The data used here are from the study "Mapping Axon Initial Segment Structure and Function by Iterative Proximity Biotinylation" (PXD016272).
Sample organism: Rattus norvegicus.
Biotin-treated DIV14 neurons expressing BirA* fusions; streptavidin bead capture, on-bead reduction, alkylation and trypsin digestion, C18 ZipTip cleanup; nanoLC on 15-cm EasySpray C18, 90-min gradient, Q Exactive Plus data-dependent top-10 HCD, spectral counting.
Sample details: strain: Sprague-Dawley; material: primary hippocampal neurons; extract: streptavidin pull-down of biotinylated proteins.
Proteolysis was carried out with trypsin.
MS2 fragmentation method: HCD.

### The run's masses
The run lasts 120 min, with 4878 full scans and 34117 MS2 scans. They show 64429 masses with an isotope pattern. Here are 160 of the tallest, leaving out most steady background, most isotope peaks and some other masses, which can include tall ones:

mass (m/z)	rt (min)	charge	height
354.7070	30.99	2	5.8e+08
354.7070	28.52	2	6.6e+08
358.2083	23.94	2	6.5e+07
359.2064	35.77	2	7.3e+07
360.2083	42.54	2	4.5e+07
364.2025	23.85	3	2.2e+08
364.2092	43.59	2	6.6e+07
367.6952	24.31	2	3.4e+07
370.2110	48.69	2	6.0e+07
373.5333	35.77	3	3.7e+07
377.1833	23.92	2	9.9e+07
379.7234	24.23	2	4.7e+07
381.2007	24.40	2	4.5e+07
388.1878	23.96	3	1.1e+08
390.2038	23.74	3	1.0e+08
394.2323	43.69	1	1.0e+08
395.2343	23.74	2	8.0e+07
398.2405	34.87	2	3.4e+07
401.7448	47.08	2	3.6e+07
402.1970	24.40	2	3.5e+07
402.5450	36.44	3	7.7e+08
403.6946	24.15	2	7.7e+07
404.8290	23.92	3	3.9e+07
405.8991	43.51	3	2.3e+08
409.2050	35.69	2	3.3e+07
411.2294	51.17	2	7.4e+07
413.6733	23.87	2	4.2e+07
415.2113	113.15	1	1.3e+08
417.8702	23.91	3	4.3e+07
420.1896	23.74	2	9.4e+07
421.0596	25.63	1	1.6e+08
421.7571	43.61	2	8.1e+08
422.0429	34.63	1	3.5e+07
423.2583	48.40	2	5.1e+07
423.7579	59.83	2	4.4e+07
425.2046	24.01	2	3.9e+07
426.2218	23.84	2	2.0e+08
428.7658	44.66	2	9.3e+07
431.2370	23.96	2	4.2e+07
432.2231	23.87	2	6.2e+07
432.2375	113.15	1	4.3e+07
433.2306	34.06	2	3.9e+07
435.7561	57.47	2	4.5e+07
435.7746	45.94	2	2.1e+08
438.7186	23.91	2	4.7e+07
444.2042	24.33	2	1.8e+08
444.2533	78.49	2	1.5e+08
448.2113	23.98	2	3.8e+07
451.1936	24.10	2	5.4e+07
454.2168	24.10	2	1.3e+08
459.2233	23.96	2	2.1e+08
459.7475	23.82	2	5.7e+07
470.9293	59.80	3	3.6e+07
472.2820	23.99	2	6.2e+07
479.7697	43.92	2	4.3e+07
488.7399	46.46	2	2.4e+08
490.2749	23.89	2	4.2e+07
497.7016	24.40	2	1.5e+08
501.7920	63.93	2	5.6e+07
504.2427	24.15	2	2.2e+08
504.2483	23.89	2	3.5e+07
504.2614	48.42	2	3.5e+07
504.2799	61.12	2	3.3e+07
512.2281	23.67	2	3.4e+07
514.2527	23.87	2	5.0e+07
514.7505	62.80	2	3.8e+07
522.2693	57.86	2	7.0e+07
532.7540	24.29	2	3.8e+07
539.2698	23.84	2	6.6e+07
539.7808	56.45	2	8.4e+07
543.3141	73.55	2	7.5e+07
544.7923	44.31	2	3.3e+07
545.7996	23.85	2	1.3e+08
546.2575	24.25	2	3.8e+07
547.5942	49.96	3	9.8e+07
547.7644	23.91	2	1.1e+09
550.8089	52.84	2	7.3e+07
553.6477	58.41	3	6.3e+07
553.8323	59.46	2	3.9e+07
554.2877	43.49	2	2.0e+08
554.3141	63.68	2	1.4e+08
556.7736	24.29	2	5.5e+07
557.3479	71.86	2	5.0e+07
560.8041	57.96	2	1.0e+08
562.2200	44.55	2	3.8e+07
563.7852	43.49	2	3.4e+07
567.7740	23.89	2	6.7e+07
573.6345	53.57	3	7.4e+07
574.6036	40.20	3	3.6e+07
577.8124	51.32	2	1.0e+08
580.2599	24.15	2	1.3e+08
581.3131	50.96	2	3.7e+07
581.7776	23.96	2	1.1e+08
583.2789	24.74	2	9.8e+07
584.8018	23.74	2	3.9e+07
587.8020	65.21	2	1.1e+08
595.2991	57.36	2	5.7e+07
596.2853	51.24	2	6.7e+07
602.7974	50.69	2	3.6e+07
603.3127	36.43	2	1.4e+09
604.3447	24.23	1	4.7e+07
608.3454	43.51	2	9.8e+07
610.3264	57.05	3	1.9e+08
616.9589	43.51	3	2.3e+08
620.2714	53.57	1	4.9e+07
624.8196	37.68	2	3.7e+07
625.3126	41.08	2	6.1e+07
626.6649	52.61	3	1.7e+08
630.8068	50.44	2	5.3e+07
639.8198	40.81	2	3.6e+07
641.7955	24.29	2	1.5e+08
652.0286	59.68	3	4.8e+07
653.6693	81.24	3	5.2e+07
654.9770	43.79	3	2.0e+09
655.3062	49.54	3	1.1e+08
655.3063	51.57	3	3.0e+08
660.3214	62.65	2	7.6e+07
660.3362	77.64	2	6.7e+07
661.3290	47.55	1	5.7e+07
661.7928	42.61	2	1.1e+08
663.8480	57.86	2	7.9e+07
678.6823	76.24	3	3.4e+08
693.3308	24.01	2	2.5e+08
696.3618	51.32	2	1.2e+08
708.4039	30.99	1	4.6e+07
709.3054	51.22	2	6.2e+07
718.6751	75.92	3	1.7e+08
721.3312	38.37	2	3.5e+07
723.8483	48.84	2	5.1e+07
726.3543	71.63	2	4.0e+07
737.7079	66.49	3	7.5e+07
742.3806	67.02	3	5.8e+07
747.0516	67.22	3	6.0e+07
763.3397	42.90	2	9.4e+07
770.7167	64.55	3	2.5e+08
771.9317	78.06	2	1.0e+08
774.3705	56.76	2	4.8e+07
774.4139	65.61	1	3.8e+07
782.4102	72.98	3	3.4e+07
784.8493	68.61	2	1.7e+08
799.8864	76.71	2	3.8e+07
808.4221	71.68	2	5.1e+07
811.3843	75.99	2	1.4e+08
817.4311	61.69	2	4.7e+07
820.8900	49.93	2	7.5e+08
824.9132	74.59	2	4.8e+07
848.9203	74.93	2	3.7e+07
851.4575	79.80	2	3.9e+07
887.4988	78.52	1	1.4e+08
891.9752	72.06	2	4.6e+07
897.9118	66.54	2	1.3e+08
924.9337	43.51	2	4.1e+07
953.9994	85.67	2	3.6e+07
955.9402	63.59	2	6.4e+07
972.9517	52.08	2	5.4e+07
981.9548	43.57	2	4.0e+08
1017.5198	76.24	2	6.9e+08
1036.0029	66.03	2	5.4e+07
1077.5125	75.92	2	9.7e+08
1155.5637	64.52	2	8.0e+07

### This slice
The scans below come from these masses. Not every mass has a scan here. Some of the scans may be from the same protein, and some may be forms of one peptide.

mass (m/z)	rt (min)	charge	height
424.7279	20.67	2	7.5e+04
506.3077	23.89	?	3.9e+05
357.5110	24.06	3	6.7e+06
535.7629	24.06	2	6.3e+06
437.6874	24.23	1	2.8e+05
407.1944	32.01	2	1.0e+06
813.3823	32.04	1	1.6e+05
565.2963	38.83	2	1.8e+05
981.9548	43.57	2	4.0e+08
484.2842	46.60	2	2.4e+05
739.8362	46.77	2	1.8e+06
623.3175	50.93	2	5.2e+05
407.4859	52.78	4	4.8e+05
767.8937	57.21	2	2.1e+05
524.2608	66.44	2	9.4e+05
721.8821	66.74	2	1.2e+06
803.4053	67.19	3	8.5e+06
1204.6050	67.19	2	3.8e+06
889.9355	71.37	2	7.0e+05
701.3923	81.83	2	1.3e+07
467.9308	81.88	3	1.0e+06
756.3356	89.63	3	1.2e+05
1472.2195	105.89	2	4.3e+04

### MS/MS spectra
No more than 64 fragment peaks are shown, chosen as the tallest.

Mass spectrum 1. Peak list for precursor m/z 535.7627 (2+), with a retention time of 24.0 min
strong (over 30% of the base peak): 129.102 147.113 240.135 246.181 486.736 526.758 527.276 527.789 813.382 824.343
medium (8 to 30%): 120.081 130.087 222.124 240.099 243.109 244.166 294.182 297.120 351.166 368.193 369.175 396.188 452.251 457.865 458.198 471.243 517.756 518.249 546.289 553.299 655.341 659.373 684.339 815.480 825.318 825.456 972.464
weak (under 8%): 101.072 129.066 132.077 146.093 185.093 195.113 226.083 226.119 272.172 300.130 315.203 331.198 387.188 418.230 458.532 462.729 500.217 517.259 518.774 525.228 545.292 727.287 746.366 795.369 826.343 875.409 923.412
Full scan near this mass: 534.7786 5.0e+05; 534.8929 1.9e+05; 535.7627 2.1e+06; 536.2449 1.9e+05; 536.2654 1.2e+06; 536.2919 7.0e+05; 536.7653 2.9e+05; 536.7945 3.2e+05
Annotation:
ion	m/z
y1	147.11
y2	294.18
y4	452.25
y5	553.30
y6	684.34
y7	813.38
y8++	471.24
b3	387.19
y1-H2O	129.10
y1-NH3	130.09
y7-H2O	795.37
y8-NH3++	462.73
b2-H2O	240.14
b3-H2O	369.18
b4-H2O	500.22
precursor-H2O++	526.76
immonium F	120.08
Putative peptide: EKEMTSAFK (almost certain, 99%)

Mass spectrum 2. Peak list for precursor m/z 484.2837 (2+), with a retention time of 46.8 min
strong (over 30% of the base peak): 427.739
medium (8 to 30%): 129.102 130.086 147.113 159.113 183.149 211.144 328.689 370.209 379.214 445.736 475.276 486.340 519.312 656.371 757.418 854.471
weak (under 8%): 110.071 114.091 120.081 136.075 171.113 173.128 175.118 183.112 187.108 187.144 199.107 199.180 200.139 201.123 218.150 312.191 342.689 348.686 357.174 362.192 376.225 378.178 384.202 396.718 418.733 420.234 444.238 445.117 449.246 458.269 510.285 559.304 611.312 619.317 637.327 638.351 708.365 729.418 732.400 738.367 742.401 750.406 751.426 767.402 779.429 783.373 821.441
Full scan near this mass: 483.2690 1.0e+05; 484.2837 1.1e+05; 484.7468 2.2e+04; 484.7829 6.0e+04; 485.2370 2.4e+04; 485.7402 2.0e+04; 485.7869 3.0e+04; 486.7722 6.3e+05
Annotation:
ion	m/z
y1	147.11
y2	218.15
y5	519.31
y6	656.37
y6++	328.69
y7	757.42
y7++	379.21
y8	854.47
y8++	427.74
b2	211.14
b3	312.19
b4	449.25
b6	637.33
b7	750.41
y1-H2O	129.10
y1-NH3	130.09
y2-H2O	200.14
y2-NH3	201.12
y7-H2O++	370.21
y8-H2O++	418.73
b6-H2O	619.32
b7-H2O	732.40
a2	183.15
precursor-H2O++	475.28
PT-CO internal	171.11
PT internal	199.11
immonium H	110.07
Putative peptide: LPTHSTIAK (almost certain, 99%)

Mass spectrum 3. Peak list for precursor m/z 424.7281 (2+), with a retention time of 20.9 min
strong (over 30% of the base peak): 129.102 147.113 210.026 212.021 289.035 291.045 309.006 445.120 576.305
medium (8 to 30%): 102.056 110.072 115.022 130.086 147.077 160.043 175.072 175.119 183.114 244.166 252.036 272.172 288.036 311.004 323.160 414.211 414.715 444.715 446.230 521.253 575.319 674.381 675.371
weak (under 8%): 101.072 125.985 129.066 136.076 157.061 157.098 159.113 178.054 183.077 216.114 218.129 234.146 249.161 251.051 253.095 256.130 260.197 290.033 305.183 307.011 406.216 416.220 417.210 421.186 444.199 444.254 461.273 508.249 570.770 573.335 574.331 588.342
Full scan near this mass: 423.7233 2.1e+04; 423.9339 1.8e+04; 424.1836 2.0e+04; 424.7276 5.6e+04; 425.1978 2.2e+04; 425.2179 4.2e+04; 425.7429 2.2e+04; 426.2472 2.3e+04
Annotation:
ion	m/z
y1	147.11
y2	234.15
y3	305.18
y5	461.27
y6	575.32
y7	674.38
b2	175.07
y1-H2O	129.10
y1-NH3	130.09
y5-NH3	444.25
b2-H2O	157.06
b3-H2O	256.13
a2	147.08
precursor-NH3++	416.22
Putative peptide: SSVNGVASK (almost certain, 99%)

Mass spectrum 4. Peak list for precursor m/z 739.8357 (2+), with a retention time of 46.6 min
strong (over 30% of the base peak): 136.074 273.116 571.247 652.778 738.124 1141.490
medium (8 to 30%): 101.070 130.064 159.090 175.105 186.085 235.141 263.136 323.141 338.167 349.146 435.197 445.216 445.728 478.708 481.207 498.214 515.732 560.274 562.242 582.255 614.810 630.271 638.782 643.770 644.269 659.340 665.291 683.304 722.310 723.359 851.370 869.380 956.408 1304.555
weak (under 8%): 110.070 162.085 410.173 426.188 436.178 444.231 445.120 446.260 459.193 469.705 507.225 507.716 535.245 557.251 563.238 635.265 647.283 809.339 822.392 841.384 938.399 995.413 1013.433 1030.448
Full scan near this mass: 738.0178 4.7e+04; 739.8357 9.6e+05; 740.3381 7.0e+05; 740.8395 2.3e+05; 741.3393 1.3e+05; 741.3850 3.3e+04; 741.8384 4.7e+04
Annotation:
ion	m/z
y2	175.11
y3	338.17
y12++	647.28
b2	186.09
b3	323.14
b4	410.17
b5	481.21
b6	582.26
b7	683.30
b8	869.38
b8++	435.20
b9	956.41
b9++	478.71
b10	1013.43
b10++	507.23
b11	1141.49
b11++	571.25
b12	1304.56
b12++	652.78
y12-NH3++	638.78
b7-H2O	665.29
b8-H2O	851.37
b8-H2O++	426.19
b9-H2O	938.40
b9-H2O++	469.71
b10-H2O	995.41
b10-H2O++	498.21
b11-H2O++	562.24
b12-H2O++	643.77
b12-NH3++	644.27
a8	841.38
YV-CO internal	235.14
YV internal	263.14
SGQ internal	273.12
GQY internal	349.15
SGQY internal	436.18
WSGQ internal	459.19
immonium Q	101.07
immonium H	110.07
immonium Y	136.07
immonium W	159.09
Putative peptide: NAHSATTWSGQYVG (almost certain, 99%)

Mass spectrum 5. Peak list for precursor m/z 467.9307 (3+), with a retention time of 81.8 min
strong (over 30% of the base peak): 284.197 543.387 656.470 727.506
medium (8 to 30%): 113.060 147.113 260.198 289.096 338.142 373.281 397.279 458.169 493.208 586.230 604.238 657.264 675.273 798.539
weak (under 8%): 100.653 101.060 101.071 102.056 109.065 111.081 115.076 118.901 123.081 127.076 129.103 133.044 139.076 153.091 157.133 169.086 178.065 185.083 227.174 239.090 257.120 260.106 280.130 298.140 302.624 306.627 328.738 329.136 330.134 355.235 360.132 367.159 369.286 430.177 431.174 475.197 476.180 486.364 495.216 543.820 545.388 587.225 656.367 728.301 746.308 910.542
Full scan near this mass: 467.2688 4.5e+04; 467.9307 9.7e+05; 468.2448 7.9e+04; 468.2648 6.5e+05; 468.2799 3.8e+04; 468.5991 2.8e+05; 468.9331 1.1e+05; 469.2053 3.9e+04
Annotation:
ion	m/z
y1	147.11
y2	260.20
y3	373.28
y4	486.36
y5	543.39
y6	656.47
y6++	328.74
y7	727.51
y8	798.54
y10++	543.82
b4	476.18
b5	604.24
b6	675.27
b7	746.31
y1-H2O	129.10
b3-H2O	298.14
b4-H2O	458.17
b5-H2O	586.23
b6-H2O	657.26
b7-H2O	728.30
a1	102.06
LI internal	227.17
VC[Carbamidomethyl] internal	260.11
LGL internal	284.20
C[Carbamidomethyl]Q internal	289.10
ALGL internal	355.24
C[Carbamidomethyl]QA internal	360.13
LGLI internal	397.28
SVC[Carbamidomethyl]Q internal	475.20
immonium Q	101.07
immonium C(cam)	133.04
Putative peptide: ESVC[Carbamidomethyl]QAALGLILK (almost certain, 99%)

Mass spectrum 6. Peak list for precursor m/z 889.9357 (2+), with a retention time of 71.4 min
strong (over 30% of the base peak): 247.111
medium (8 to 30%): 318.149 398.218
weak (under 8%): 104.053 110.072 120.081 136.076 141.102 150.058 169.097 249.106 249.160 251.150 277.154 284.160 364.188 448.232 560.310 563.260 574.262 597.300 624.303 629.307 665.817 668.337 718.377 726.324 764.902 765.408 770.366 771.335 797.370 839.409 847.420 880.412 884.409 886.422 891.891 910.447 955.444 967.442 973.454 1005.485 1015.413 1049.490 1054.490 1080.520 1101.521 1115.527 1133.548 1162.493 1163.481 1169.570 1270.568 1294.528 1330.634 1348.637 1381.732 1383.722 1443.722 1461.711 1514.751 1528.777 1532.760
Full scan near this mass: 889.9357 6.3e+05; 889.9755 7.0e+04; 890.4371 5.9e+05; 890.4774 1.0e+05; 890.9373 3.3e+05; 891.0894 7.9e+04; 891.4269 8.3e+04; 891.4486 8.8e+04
Annotation:
ion	m/z
y1	150.06
y2	247.11
y3	318.15
b2	277.15
b3	364.19
b5	560.31
b7	718.38
b8	847.42
b10	1005.49
b11	1133.55
b14	1348.64
b15	1461.71
b16	1532.76
b11-H2O	1115.53
b14-H2O	1330.63
b15-H2O	1443.72
b16-H2O	1514.75
a2	249.16
AP-CO internal	141.10
AP internal	169.10
SPV internal	284.16
immonium M	104.05
immonium Y	136.08
Putative peptide: YLSPVSAEGTQGGTIAPM (almost certain, 99%)

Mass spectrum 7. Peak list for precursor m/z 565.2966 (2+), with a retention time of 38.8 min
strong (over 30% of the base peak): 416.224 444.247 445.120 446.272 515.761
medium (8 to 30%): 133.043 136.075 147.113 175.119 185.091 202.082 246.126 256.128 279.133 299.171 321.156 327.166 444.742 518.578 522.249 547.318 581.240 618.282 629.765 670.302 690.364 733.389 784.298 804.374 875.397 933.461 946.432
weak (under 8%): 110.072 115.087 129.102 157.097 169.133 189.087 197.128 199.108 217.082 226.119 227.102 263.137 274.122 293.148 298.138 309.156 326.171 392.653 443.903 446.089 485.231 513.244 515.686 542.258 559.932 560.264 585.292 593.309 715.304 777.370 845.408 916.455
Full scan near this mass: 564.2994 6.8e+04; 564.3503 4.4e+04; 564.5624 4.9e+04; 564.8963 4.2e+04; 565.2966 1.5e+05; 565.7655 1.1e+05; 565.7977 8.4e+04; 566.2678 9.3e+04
Annotation:
ion	m/z
y1	175.12
y5	547.32
y7	733.39
y9	933.46
y10++	515.76
b2	197.13
b3	326.17
b7	670.30
a2	169.13
PEA internal	298.14
Putative peptide: VPEAGESLATR (almost certain, 99%)

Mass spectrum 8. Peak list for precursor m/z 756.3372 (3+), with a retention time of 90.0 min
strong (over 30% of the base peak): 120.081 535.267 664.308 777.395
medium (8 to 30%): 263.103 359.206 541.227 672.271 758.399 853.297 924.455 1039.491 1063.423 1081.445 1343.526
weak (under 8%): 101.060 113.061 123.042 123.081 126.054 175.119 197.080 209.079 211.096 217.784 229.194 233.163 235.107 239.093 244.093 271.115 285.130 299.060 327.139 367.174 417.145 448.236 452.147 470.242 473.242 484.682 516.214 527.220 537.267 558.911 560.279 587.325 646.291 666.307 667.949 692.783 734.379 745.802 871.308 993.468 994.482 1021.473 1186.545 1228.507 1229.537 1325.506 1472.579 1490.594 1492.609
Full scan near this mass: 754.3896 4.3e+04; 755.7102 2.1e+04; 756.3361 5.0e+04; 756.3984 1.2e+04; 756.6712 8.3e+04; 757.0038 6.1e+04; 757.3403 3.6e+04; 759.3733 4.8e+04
Annotation:
ion	m/z
y1	175.12
y3	448.24
y4	535.27
y5	664.31
y6	777.40
y7	924.46
y8	1039.49
y9	1186.55
b8	871.31
b9++	484.68
b10	1081.45
b10++	541.23
b11	1228.51
b12	1343.53
b12++	672.27
b13	1490.59
b13++	745.80
y5-H2O	646.29
y8-H2O	1021.47
b8-H2O	853.30
b10-H2O	1063.42
b12-H2O	1325.51
b13-H2O	1472.58
FD-CO internal	235.11
FD internal	263.10
immonium F	120.08
Putative peptide: ESEDGHESPLFDFIESC[Carbamidomethyl]LR (almost certain, 99%)

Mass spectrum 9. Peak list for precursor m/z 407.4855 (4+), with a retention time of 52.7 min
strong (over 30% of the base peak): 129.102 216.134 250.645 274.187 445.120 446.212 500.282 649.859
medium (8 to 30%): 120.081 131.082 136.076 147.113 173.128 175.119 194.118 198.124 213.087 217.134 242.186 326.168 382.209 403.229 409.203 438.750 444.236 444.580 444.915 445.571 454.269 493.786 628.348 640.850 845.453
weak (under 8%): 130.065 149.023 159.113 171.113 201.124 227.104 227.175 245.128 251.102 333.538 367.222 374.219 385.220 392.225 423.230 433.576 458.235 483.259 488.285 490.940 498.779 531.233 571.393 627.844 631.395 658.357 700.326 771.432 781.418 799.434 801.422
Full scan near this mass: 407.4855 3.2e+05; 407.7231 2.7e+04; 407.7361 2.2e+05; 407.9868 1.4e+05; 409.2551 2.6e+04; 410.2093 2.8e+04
Annotation:
ion	m/z
y1	175.12
y2	274.19
y3	403.23
y4	500.28
y4++	250.65
y7	845.45
y7++	423.23
y11++	649.86
y11+++	433.58
b2	201.12
y3-H2O	385.22
y4-NH3	483.26
y11-H2O++	640.85
a2	173.13
KPDL internal	454.27
immonium F	120.08
Putative peptide: LSKPDLKPFTPEVR (almost certain, 99%)

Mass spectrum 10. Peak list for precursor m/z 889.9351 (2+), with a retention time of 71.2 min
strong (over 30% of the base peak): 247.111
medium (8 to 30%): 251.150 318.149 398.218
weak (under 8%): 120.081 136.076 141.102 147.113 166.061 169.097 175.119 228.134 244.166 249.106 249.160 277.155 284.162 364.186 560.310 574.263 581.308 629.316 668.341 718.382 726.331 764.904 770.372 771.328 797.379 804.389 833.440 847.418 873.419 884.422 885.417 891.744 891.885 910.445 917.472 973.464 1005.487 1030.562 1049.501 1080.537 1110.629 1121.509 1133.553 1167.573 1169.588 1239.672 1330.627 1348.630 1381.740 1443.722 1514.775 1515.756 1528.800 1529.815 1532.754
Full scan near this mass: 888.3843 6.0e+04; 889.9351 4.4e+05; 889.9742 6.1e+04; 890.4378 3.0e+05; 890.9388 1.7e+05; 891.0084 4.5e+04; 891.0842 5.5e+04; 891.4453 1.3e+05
Same precursor as scan 6 and at about the same time. Recurring here: scan 6's b7, b8, b10, b11, b14, b16, y2 and y3.
Annotation:
ion	m/z
y2	247.11
y3	318.15
b2	277.16
b3	364.19
b5	560.31
b7	718.38
b8	847.42
b10	1005.49
b11	1133.55
b14	1348.63
b16	1532.75
b14-H2O	1330.63
b15-H2O	1443.72
b16-NH3	1515.76
a2	249.16
AP-CO internal	141.10
AP internal	169.10
SPV internal	284.16
immonium Y	136.08
Putative peptide: YLSPVSAEGTQGGTIAPM (almost certain, 99%)

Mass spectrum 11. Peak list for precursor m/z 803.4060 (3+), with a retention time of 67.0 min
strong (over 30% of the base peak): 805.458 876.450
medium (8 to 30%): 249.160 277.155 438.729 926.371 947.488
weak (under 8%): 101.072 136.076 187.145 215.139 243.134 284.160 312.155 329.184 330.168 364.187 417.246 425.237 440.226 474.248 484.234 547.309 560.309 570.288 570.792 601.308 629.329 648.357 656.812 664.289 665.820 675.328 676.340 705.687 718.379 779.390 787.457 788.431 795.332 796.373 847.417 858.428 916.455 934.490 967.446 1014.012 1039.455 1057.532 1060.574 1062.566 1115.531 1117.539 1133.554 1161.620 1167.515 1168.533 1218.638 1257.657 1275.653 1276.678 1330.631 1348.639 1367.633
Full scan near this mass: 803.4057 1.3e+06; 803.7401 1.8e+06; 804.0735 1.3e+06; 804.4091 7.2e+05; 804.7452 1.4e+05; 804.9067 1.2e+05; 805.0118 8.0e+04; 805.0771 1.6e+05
Compared with scan 6, this peptide measures about 629.34 Da heavier. Recurring here: scan 6's b2, b3, b5, b7, b8, b11 and b14. Shifted by that mass: scan 6's y1 to 779.39 (y7 here), y2 to 876.45 (y8 here), y3 to 947.49 (y9 here).
Annotation:
ion	m/z
y5	547.31
y6	648.36
y7	779.39
y8	876.45
y8++	438.73
y9	947.49
y9++	474.25
y10	1060.57
y11	1161.62
y12	1218.64
y13	1275.65
b2	277.16
b3	364.19
b5	560.31
b7	718.38
b8	847.42
b11	1133.55
b14	1348.64
y12-NH3++	601.31
y13-H2O	1257.66
y21-H2O++	1014.01
y22-H2O++	1057.53
b6-H2O	629.33
b11-H2O	1115.53
b14-H2O	1330.63
a2	249.16
TI-CO internal	187.15
TI internal	215.14
IE internal	243.13
SPV internal	284.16
GGTI internal	329.18
immonium Q	101.07
immonium Y	136.08
Putative peptide: YLSPVSAEGTQGGTIAPMTGTIEK (almost certain, 99%)

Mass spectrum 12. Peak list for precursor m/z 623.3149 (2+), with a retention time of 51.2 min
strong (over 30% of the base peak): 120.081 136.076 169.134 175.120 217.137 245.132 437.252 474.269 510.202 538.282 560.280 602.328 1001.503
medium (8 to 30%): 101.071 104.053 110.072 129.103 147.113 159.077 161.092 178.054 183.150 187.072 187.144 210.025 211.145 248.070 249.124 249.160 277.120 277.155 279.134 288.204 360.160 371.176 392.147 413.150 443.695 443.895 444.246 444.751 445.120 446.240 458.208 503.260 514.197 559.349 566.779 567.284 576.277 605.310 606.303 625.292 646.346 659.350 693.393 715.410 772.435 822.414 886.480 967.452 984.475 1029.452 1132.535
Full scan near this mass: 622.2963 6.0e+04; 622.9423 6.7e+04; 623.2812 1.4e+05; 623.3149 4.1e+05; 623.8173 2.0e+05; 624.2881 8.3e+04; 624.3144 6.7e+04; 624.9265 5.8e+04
Annotation:
ion	m/z
y1	175.12
y2	288.20
y4	474.27
y5	602.33
y6	715.41
y7	772.44
y8	886.48
y9	1001.50
y10++	566.78
b2	245.13
b3	360.16
y9-NH3	984.48
b5-NH3	514.20
a2	217.14
immonium Q	101.07
immonium M	104.05
y10++ iso1	567.28
Putative peptide: IMDNGIQGELR (almost certain, 99%)

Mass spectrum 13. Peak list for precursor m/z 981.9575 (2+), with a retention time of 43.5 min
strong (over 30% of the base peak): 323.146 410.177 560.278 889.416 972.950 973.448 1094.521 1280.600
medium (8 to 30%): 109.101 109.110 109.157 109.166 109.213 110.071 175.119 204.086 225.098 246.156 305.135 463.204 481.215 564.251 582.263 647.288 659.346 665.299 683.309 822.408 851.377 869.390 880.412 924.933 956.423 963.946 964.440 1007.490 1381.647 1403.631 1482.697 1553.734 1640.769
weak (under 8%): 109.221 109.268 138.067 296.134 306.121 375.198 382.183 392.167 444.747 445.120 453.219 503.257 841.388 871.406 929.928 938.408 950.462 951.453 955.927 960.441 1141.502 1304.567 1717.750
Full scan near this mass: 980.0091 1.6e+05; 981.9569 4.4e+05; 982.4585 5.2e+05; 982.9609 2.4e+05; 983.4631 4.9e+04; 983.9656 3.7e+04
Relative to scan 4, this peptide measures about 484.24 Da heavier. The peaks in common include that scan's b4, b5, b6, b7, b8, b9, b11 and b12. Moved by the same mass, divided by the ion's charge: scan 4's y2 to 659.35 (y7 here), y3 to 822.41 (y8 here), y12++ to 889.42 (y17++ here).
Annotation:
ion	m/z
y1	175.12
y2	246.16
y3	375.20
y5	503.26
y6	560.28
y7	659.35
y8	822.41
y9	950.46
y10	1007.49
y11	1094.52
y12	1280.60
y13	1381.65
y14	1482.70
y15	1553.73
y16	1640.77
y17++	889.42
y18++	924.93
b3	323.15
b4	410.18
b5	481.22
b6	582.26
b7	683.31
b8	869.39
b9	956.42
b11	1141.50
b12	1304.57
b13	1403.63
b17	1717.75
y17-H2O++	880.41
b3-H2O	305.14
b3-NH3	306.12
b4-H2O	392.17
b5-H2O	463.20
b6-H2O	564.25
b7-H2O	665.30
b8-H2O	851.38
b9-H2O	938.41
a4	382.18
a5	453.22
a8	841.39
precursor-H2O++	972.95
precursor-NH3++	973.45
HS internal	225.10
AHS internal	296.13
immonium H	110.07
Putative peptide: NAHSATTWSGQYVGGAEAR (almost certain, 99%)

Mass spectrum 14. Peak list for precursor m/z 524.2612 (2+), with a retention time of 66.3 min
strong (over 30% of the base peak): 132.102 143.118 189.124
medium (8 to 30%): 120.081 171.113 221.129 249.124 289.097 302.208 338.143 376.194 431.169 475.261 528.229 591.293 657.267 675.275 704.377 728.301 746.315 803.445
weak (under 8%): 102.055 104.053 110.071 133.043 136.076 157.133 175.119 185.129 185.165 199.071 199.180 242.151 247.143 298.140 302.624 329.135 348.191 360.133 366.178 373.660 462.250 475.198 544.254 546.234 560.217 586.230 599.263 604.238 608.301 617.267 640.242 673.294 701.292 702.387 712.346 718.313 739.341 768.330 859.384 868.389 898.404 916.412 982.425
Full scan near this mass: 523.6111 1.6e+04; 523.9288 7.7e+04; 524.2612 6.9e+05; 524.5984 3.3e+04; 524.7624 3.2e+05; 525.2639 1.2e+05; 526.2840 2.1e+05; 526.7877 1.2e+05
Against scan 5, the neutral mass is about 354.26 Da lighter. Shared peaks include that scan's b5, b6 and b7. Shifted by that mass: that scan's y4 to 132.10 (y1 here), y5 to 189.12 (y2 here), y6 to 302.21 (y3 here).
Annotation:
ion	m/z
y1	132.10
y2	189.12
y3	302.21
b5	604.24
b6	675.28
b7	746.32
b9	916.41
y2-H2O	171.11
b2-H2O	199.07
b3-H2O	298.14
b5-H2O	586.23
b6-H2O	657.27
b7-H2O	728.30
b9-H2O	898.40
a1	102.06
a7	718.31
AL-CO internal	157.13
AL internal	185.13
ALG internal	242.15
C[Carbamidomethyl]Q internal	289.10
C[Carbamidomethyl]QA internal	360.13
C[Carbamidomethyl]QAA internal	431.17
SVC[Carbamidomethyl]Q internal	475.20
immonium C(cam)	133.04
Putative peptide: ESVC[Carbamidomethyl]QAALGL (almost certain, 99%)

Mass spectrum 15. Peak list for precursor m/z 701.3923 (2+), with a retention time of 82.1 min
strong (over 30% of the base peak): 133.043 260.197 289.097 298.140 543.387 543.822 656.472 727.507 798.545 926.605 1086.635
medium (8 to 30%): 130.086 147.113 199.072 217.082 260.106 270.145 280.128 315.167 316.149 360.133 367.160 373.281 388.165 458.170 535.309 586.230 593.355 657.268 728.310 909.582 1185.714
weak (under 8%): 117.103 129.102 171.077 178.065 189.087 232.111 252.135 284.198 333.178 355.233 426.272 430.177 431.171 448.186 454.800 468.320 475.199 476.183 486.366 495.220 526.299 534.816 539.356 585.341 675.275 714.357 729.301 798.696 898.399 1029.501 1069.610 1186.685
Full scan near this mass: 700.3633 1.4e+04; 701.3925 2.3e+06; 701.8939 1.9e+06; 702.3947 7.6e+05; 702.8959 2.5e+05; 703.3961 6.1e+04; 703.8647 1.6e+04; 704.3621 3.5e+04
The same neutral mass as scan 5, in a different charge state and at about the same time. Recurring here: scan 5's y2, y3, y4, y5, y6, y7, y8 and y10++.
Annotation:
ion	m/z
y1	147.11
y2	260.20
y3	373.28
y4	486.37
y5	543.39
y6	656.47
y7	727.51
y8	798.55
y9	926.61
y10	1086.64
y10++	543.82
y11	1185.71
y11++	593.36
b2	217.08
b3	316.15
b4	476.18
b6	675.28
b10	1029.50
y1-H2O	129.10
y1-NH3	130.09
y9-NH3	909.58
y10-NH3	1069.61
y10-NH3++	535.31
b2-H2O	199.07
b3-H2O	298.14
b4-H2O	458.17
b5-H2O	586.23
b6-H2O	657.27
b7-H2O	728.31
a2	189.09
a4	448.19
VC[Carbamidomethyl]-CO internal	232.11
VC[Carbamidomethyl] internal	260.11
LGL internal	284.20
C[Carbamidomethyl]Q internal	289.10
ALGL internal	355.23
C[Carbamidomethyl]QA internal	360.13
VC[Carbamidomethyl]Q internal	388.17
C[Carbamidomethyl]QAA internal	431.17
SVC[Carbamidomethyl]Q internal	475.20
immonium C(cam)	133.04
Putative peptide: ESVC[Carbamidomethyl]QAALGLILK (almost certain, 99%)

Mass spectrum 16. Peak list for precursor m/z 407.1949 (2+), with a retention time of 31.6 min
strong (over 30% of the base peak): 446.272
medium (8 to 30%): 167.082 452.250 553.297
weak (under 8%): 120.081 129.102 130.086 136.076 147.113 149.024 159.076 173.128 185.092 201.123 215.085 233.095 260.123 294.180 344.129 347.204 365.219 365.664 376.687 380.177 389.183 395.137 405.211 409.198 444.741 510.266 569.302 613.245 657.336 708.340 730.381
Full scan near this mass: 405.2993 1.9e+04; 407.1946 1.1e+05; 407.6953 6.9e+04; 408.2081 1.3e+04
Compared with scan 1, this peptide measures about 257.14 Da lighter. The peaks in common include that scan's y1, y2, y4 and y5.
Annotation:
ion	m/z
y1	147.11
y2	294.18
y3	365.22
y4	452.25
y5	553.30
y1-H2O	129.10
y1-NH3	130.09
b3-H2O	344.13
a2	233.10
TSA internal	260.12
immonium F	120.08
Putative peptide: EMTSAFK (almost certain, 99%)

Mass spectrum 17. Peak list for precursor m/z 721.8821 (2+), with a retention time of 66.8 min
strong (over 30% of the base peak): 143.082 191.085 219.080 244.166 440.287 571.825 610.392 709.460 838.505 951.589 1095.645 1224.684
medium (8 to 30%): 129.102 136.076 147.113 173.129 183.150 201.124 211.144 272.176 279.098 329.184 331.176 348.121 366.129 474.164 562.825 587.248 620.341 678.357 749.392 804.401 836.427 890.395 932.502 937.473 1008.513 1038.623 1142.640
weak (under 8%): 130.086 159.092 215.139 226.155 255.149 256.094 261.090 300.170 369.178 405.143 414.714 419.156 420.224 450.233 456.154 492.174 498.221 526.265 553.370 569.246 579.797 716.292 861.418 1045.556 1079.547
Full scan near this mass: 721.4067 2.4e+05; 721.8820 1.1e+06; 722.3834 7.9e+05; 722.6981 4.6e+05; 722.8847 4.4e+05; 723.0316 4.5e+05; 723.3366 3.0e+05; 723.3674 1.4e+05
Annotation:
ion	m/z
y1	147.11
y2	244.17
y4	440.29
y5	553.37
y6	610.39
y7	709.46
y8	838.51
y9	951.59
y10	1038.62
y11	1095.65
y12	1224.68
b2	219.08
b3	348.12
b4	405.14
b5	492.17
b9	890.40
y1-H2O	129.10
y1-NH3	130.09
y2-H2O	226.16
b5-H2O	474.16
b6-H2O	587.25
b7-H2O	716.29
a2	191.09
SI-CO internal	173.13
IP-CO internal	183.15
SI internal	201.12
IP internal	211.14
ME internal	261.09
Putative peptide: SMEGSIEVGIPVPK (almost certain, 99%)

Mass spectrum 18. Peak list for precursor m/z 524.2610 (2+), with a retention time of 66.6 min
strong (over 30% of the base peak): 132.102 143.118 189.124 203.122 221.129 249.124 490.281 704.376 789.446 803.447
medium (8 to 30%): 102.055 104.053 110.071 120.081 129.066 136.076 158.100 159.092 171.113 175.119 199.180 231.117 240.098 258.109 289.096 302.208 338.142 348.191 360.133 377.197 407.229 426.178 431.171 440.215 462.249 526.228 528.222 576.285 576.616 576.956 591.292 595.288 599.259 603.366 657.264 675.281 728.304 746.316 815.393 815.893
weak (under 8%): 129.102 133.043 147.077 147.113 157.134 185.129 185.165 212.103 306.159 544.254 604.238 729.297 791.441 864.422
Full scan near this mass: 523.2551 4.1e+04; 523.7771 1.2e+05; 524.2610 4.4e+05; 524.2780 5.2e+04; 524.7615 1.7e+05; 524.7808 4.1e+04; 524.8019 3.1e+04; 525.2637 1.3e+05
The same precursor as scan 14 and at about the same time. The peaks in common include that scan's b5, b6, b7, y1, y2 and y3.
Annotation:
ion	m/z
y1	132.10
y2	189.12
y3	302.21
b5	604.24
b6	675.28
b7	746.32
y2-H2O	171.11
b6-H2O	657.26
b7-H2O	728.30
a1	102.06
C[Carbamidomethyl]QA internal	360.13
C[Carbamidomethyl]QAA internal	431.17
immonium C(cam)	133.04
Putative peptide: ESVC[Carbamidomethyl]QAALGL (almost certain, 99%)

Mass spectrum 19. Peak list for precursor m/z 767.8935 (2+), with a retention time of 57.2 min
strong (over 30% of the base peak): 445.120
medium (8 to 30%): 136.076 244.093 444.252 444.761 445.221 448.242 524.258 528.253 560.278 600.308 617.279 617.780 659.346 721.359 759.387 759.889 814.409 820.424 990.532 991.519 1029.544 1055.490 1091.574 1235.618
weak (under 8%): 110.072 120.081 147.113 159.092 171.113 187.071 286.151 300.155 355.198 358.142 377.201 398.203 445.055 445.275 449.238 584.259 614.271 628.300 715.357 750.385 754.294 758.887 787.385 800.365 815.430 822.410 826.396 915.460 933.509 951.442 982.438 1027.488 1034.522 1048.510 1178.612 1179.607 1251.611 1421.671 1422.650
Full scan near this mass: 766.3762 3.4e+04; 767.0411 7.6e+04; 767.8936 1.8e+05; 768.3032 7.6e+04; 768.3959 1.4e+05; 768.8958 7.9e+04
Annotation:
ion	m/z
y1	147.11
y3	377.20
y4	448.24
y6	721.36
y7	820.42
y8	933.51
y9	990.53
y10	1091.57
y11	1178.61
y12	1235.62
y14	1421.67
b2	171.11
b3	300.16
b8	715.36
b7-H2O	584.26
precursor-H2O++	758.89
precursor-NH3++	759.39
GEG internal	244.09
precursor-NH3++ iso1	759.89
y11 iso1	1179.61
Putative peptide: IGEGSTGIVC[Carbamidomethyl]IATEK (almost certain, 99%)

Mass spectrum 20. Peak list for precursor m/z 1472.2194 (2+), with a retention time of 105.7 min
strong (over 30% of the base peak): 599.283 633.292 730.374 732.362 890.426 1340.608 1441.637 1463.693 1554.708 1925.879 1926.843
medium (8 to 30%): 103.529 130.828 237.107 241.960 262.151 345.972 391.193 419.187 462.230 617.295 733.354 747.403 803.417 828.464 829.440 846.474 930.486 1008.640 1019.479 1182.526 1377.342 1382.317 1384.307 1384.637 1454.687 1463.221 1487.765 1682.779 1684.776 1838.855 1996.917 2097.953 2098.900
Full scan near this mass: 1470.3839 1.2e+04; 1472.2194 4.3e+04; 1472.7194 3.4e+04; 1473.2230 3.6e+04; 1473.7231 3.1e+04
Annotation: nothing assigned
Putative peptide: none found

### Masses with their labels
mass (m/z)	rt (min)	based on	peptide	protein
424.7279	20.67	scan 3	SSVNGVASK	Mccc1
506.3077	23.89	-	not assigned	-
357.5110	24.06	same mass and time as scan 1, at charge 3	EKEMTSAFK	Mccc1
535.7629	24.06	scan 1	EKEMTSAFK	Mccc1
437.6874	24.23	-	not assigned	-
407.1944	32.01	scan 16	EMTSAFK	Mccc1
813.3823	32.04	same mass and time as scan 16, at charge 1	EMTSAFK	Mccc1
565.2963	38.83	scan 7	VPEAGESLATR	Map1a
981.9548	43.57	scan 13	NAHSATTWSGQYVGGAEAR	Streptavidin (P22629) of Streptomyces avidinii, a contaminant
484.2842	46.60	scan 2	LPTHSTIAK	Mccc1
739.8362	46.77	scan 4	NAHSATTWSGQYVG	Streptavidin (P22629) of Streptomyces avidinii, a contaminant
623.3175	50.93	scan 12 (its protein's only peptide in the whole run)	IMDNGIQGELR	Zdhhc5 (rests on one peptide)
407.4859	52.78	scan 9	LSKPDLKPFTPEVR	Map1a
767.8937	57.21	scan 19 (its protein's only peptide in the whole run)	IGEGSTGIVC[Carbamidomethyl]IATEK	Pak5 (rests on one peptide)
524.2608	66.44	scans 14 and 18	ESVC[Carbamidomethyl]QAALGL	Mccc1
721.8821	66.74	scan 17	SMEGSIEVGIPVPK	Mccc1
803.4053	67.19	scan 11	YLSPVSAEGTQGGTIAPMTGTIEK	Mccc1
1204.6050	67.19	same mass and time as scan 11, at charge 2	YLSPVSAEGTQGGTIAPMTGTIEK	Mccc1
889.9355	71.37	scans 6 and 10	YLSPVSAEGTQGGTIAPM	Mccc1
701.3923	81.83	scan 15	ESVC[Carbamidomethyl]QAALGLILK	Mccc1
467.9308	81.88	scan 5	ESVC[Carbamidomethyl]QAALGLILK	Mccc1
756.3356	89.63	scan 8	ESEDGHESPLFDFIESC[Carbamidomethyl]LR	Copg2
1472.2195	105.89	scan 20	not assigned	-

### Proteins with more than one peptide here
- Scans 1, 2, 3, 5, 6, 10, 11, 14, 15, 16, 17 and 18: 9 peptides of Methylcrotonoyl-CoA carboxylase subunit alpha, mitochondrial (Mccc1, Q5I0C3). These scans cover residues 493-523, 596-604 and 618-655 of its 715 residues.
- Scans 4 and 13: 2 peptides of Streptavidin (P22629, Streptomyces avidinii), a common contaminant. These scans cover residues 109-127 of its 183 residues.
- Scans 7 and 9: 2 peptides of Microtubule-associated protein 1A (Map1a, P34926). These scans cover residues 459-472 and 1900-1910 of its 2774 residues.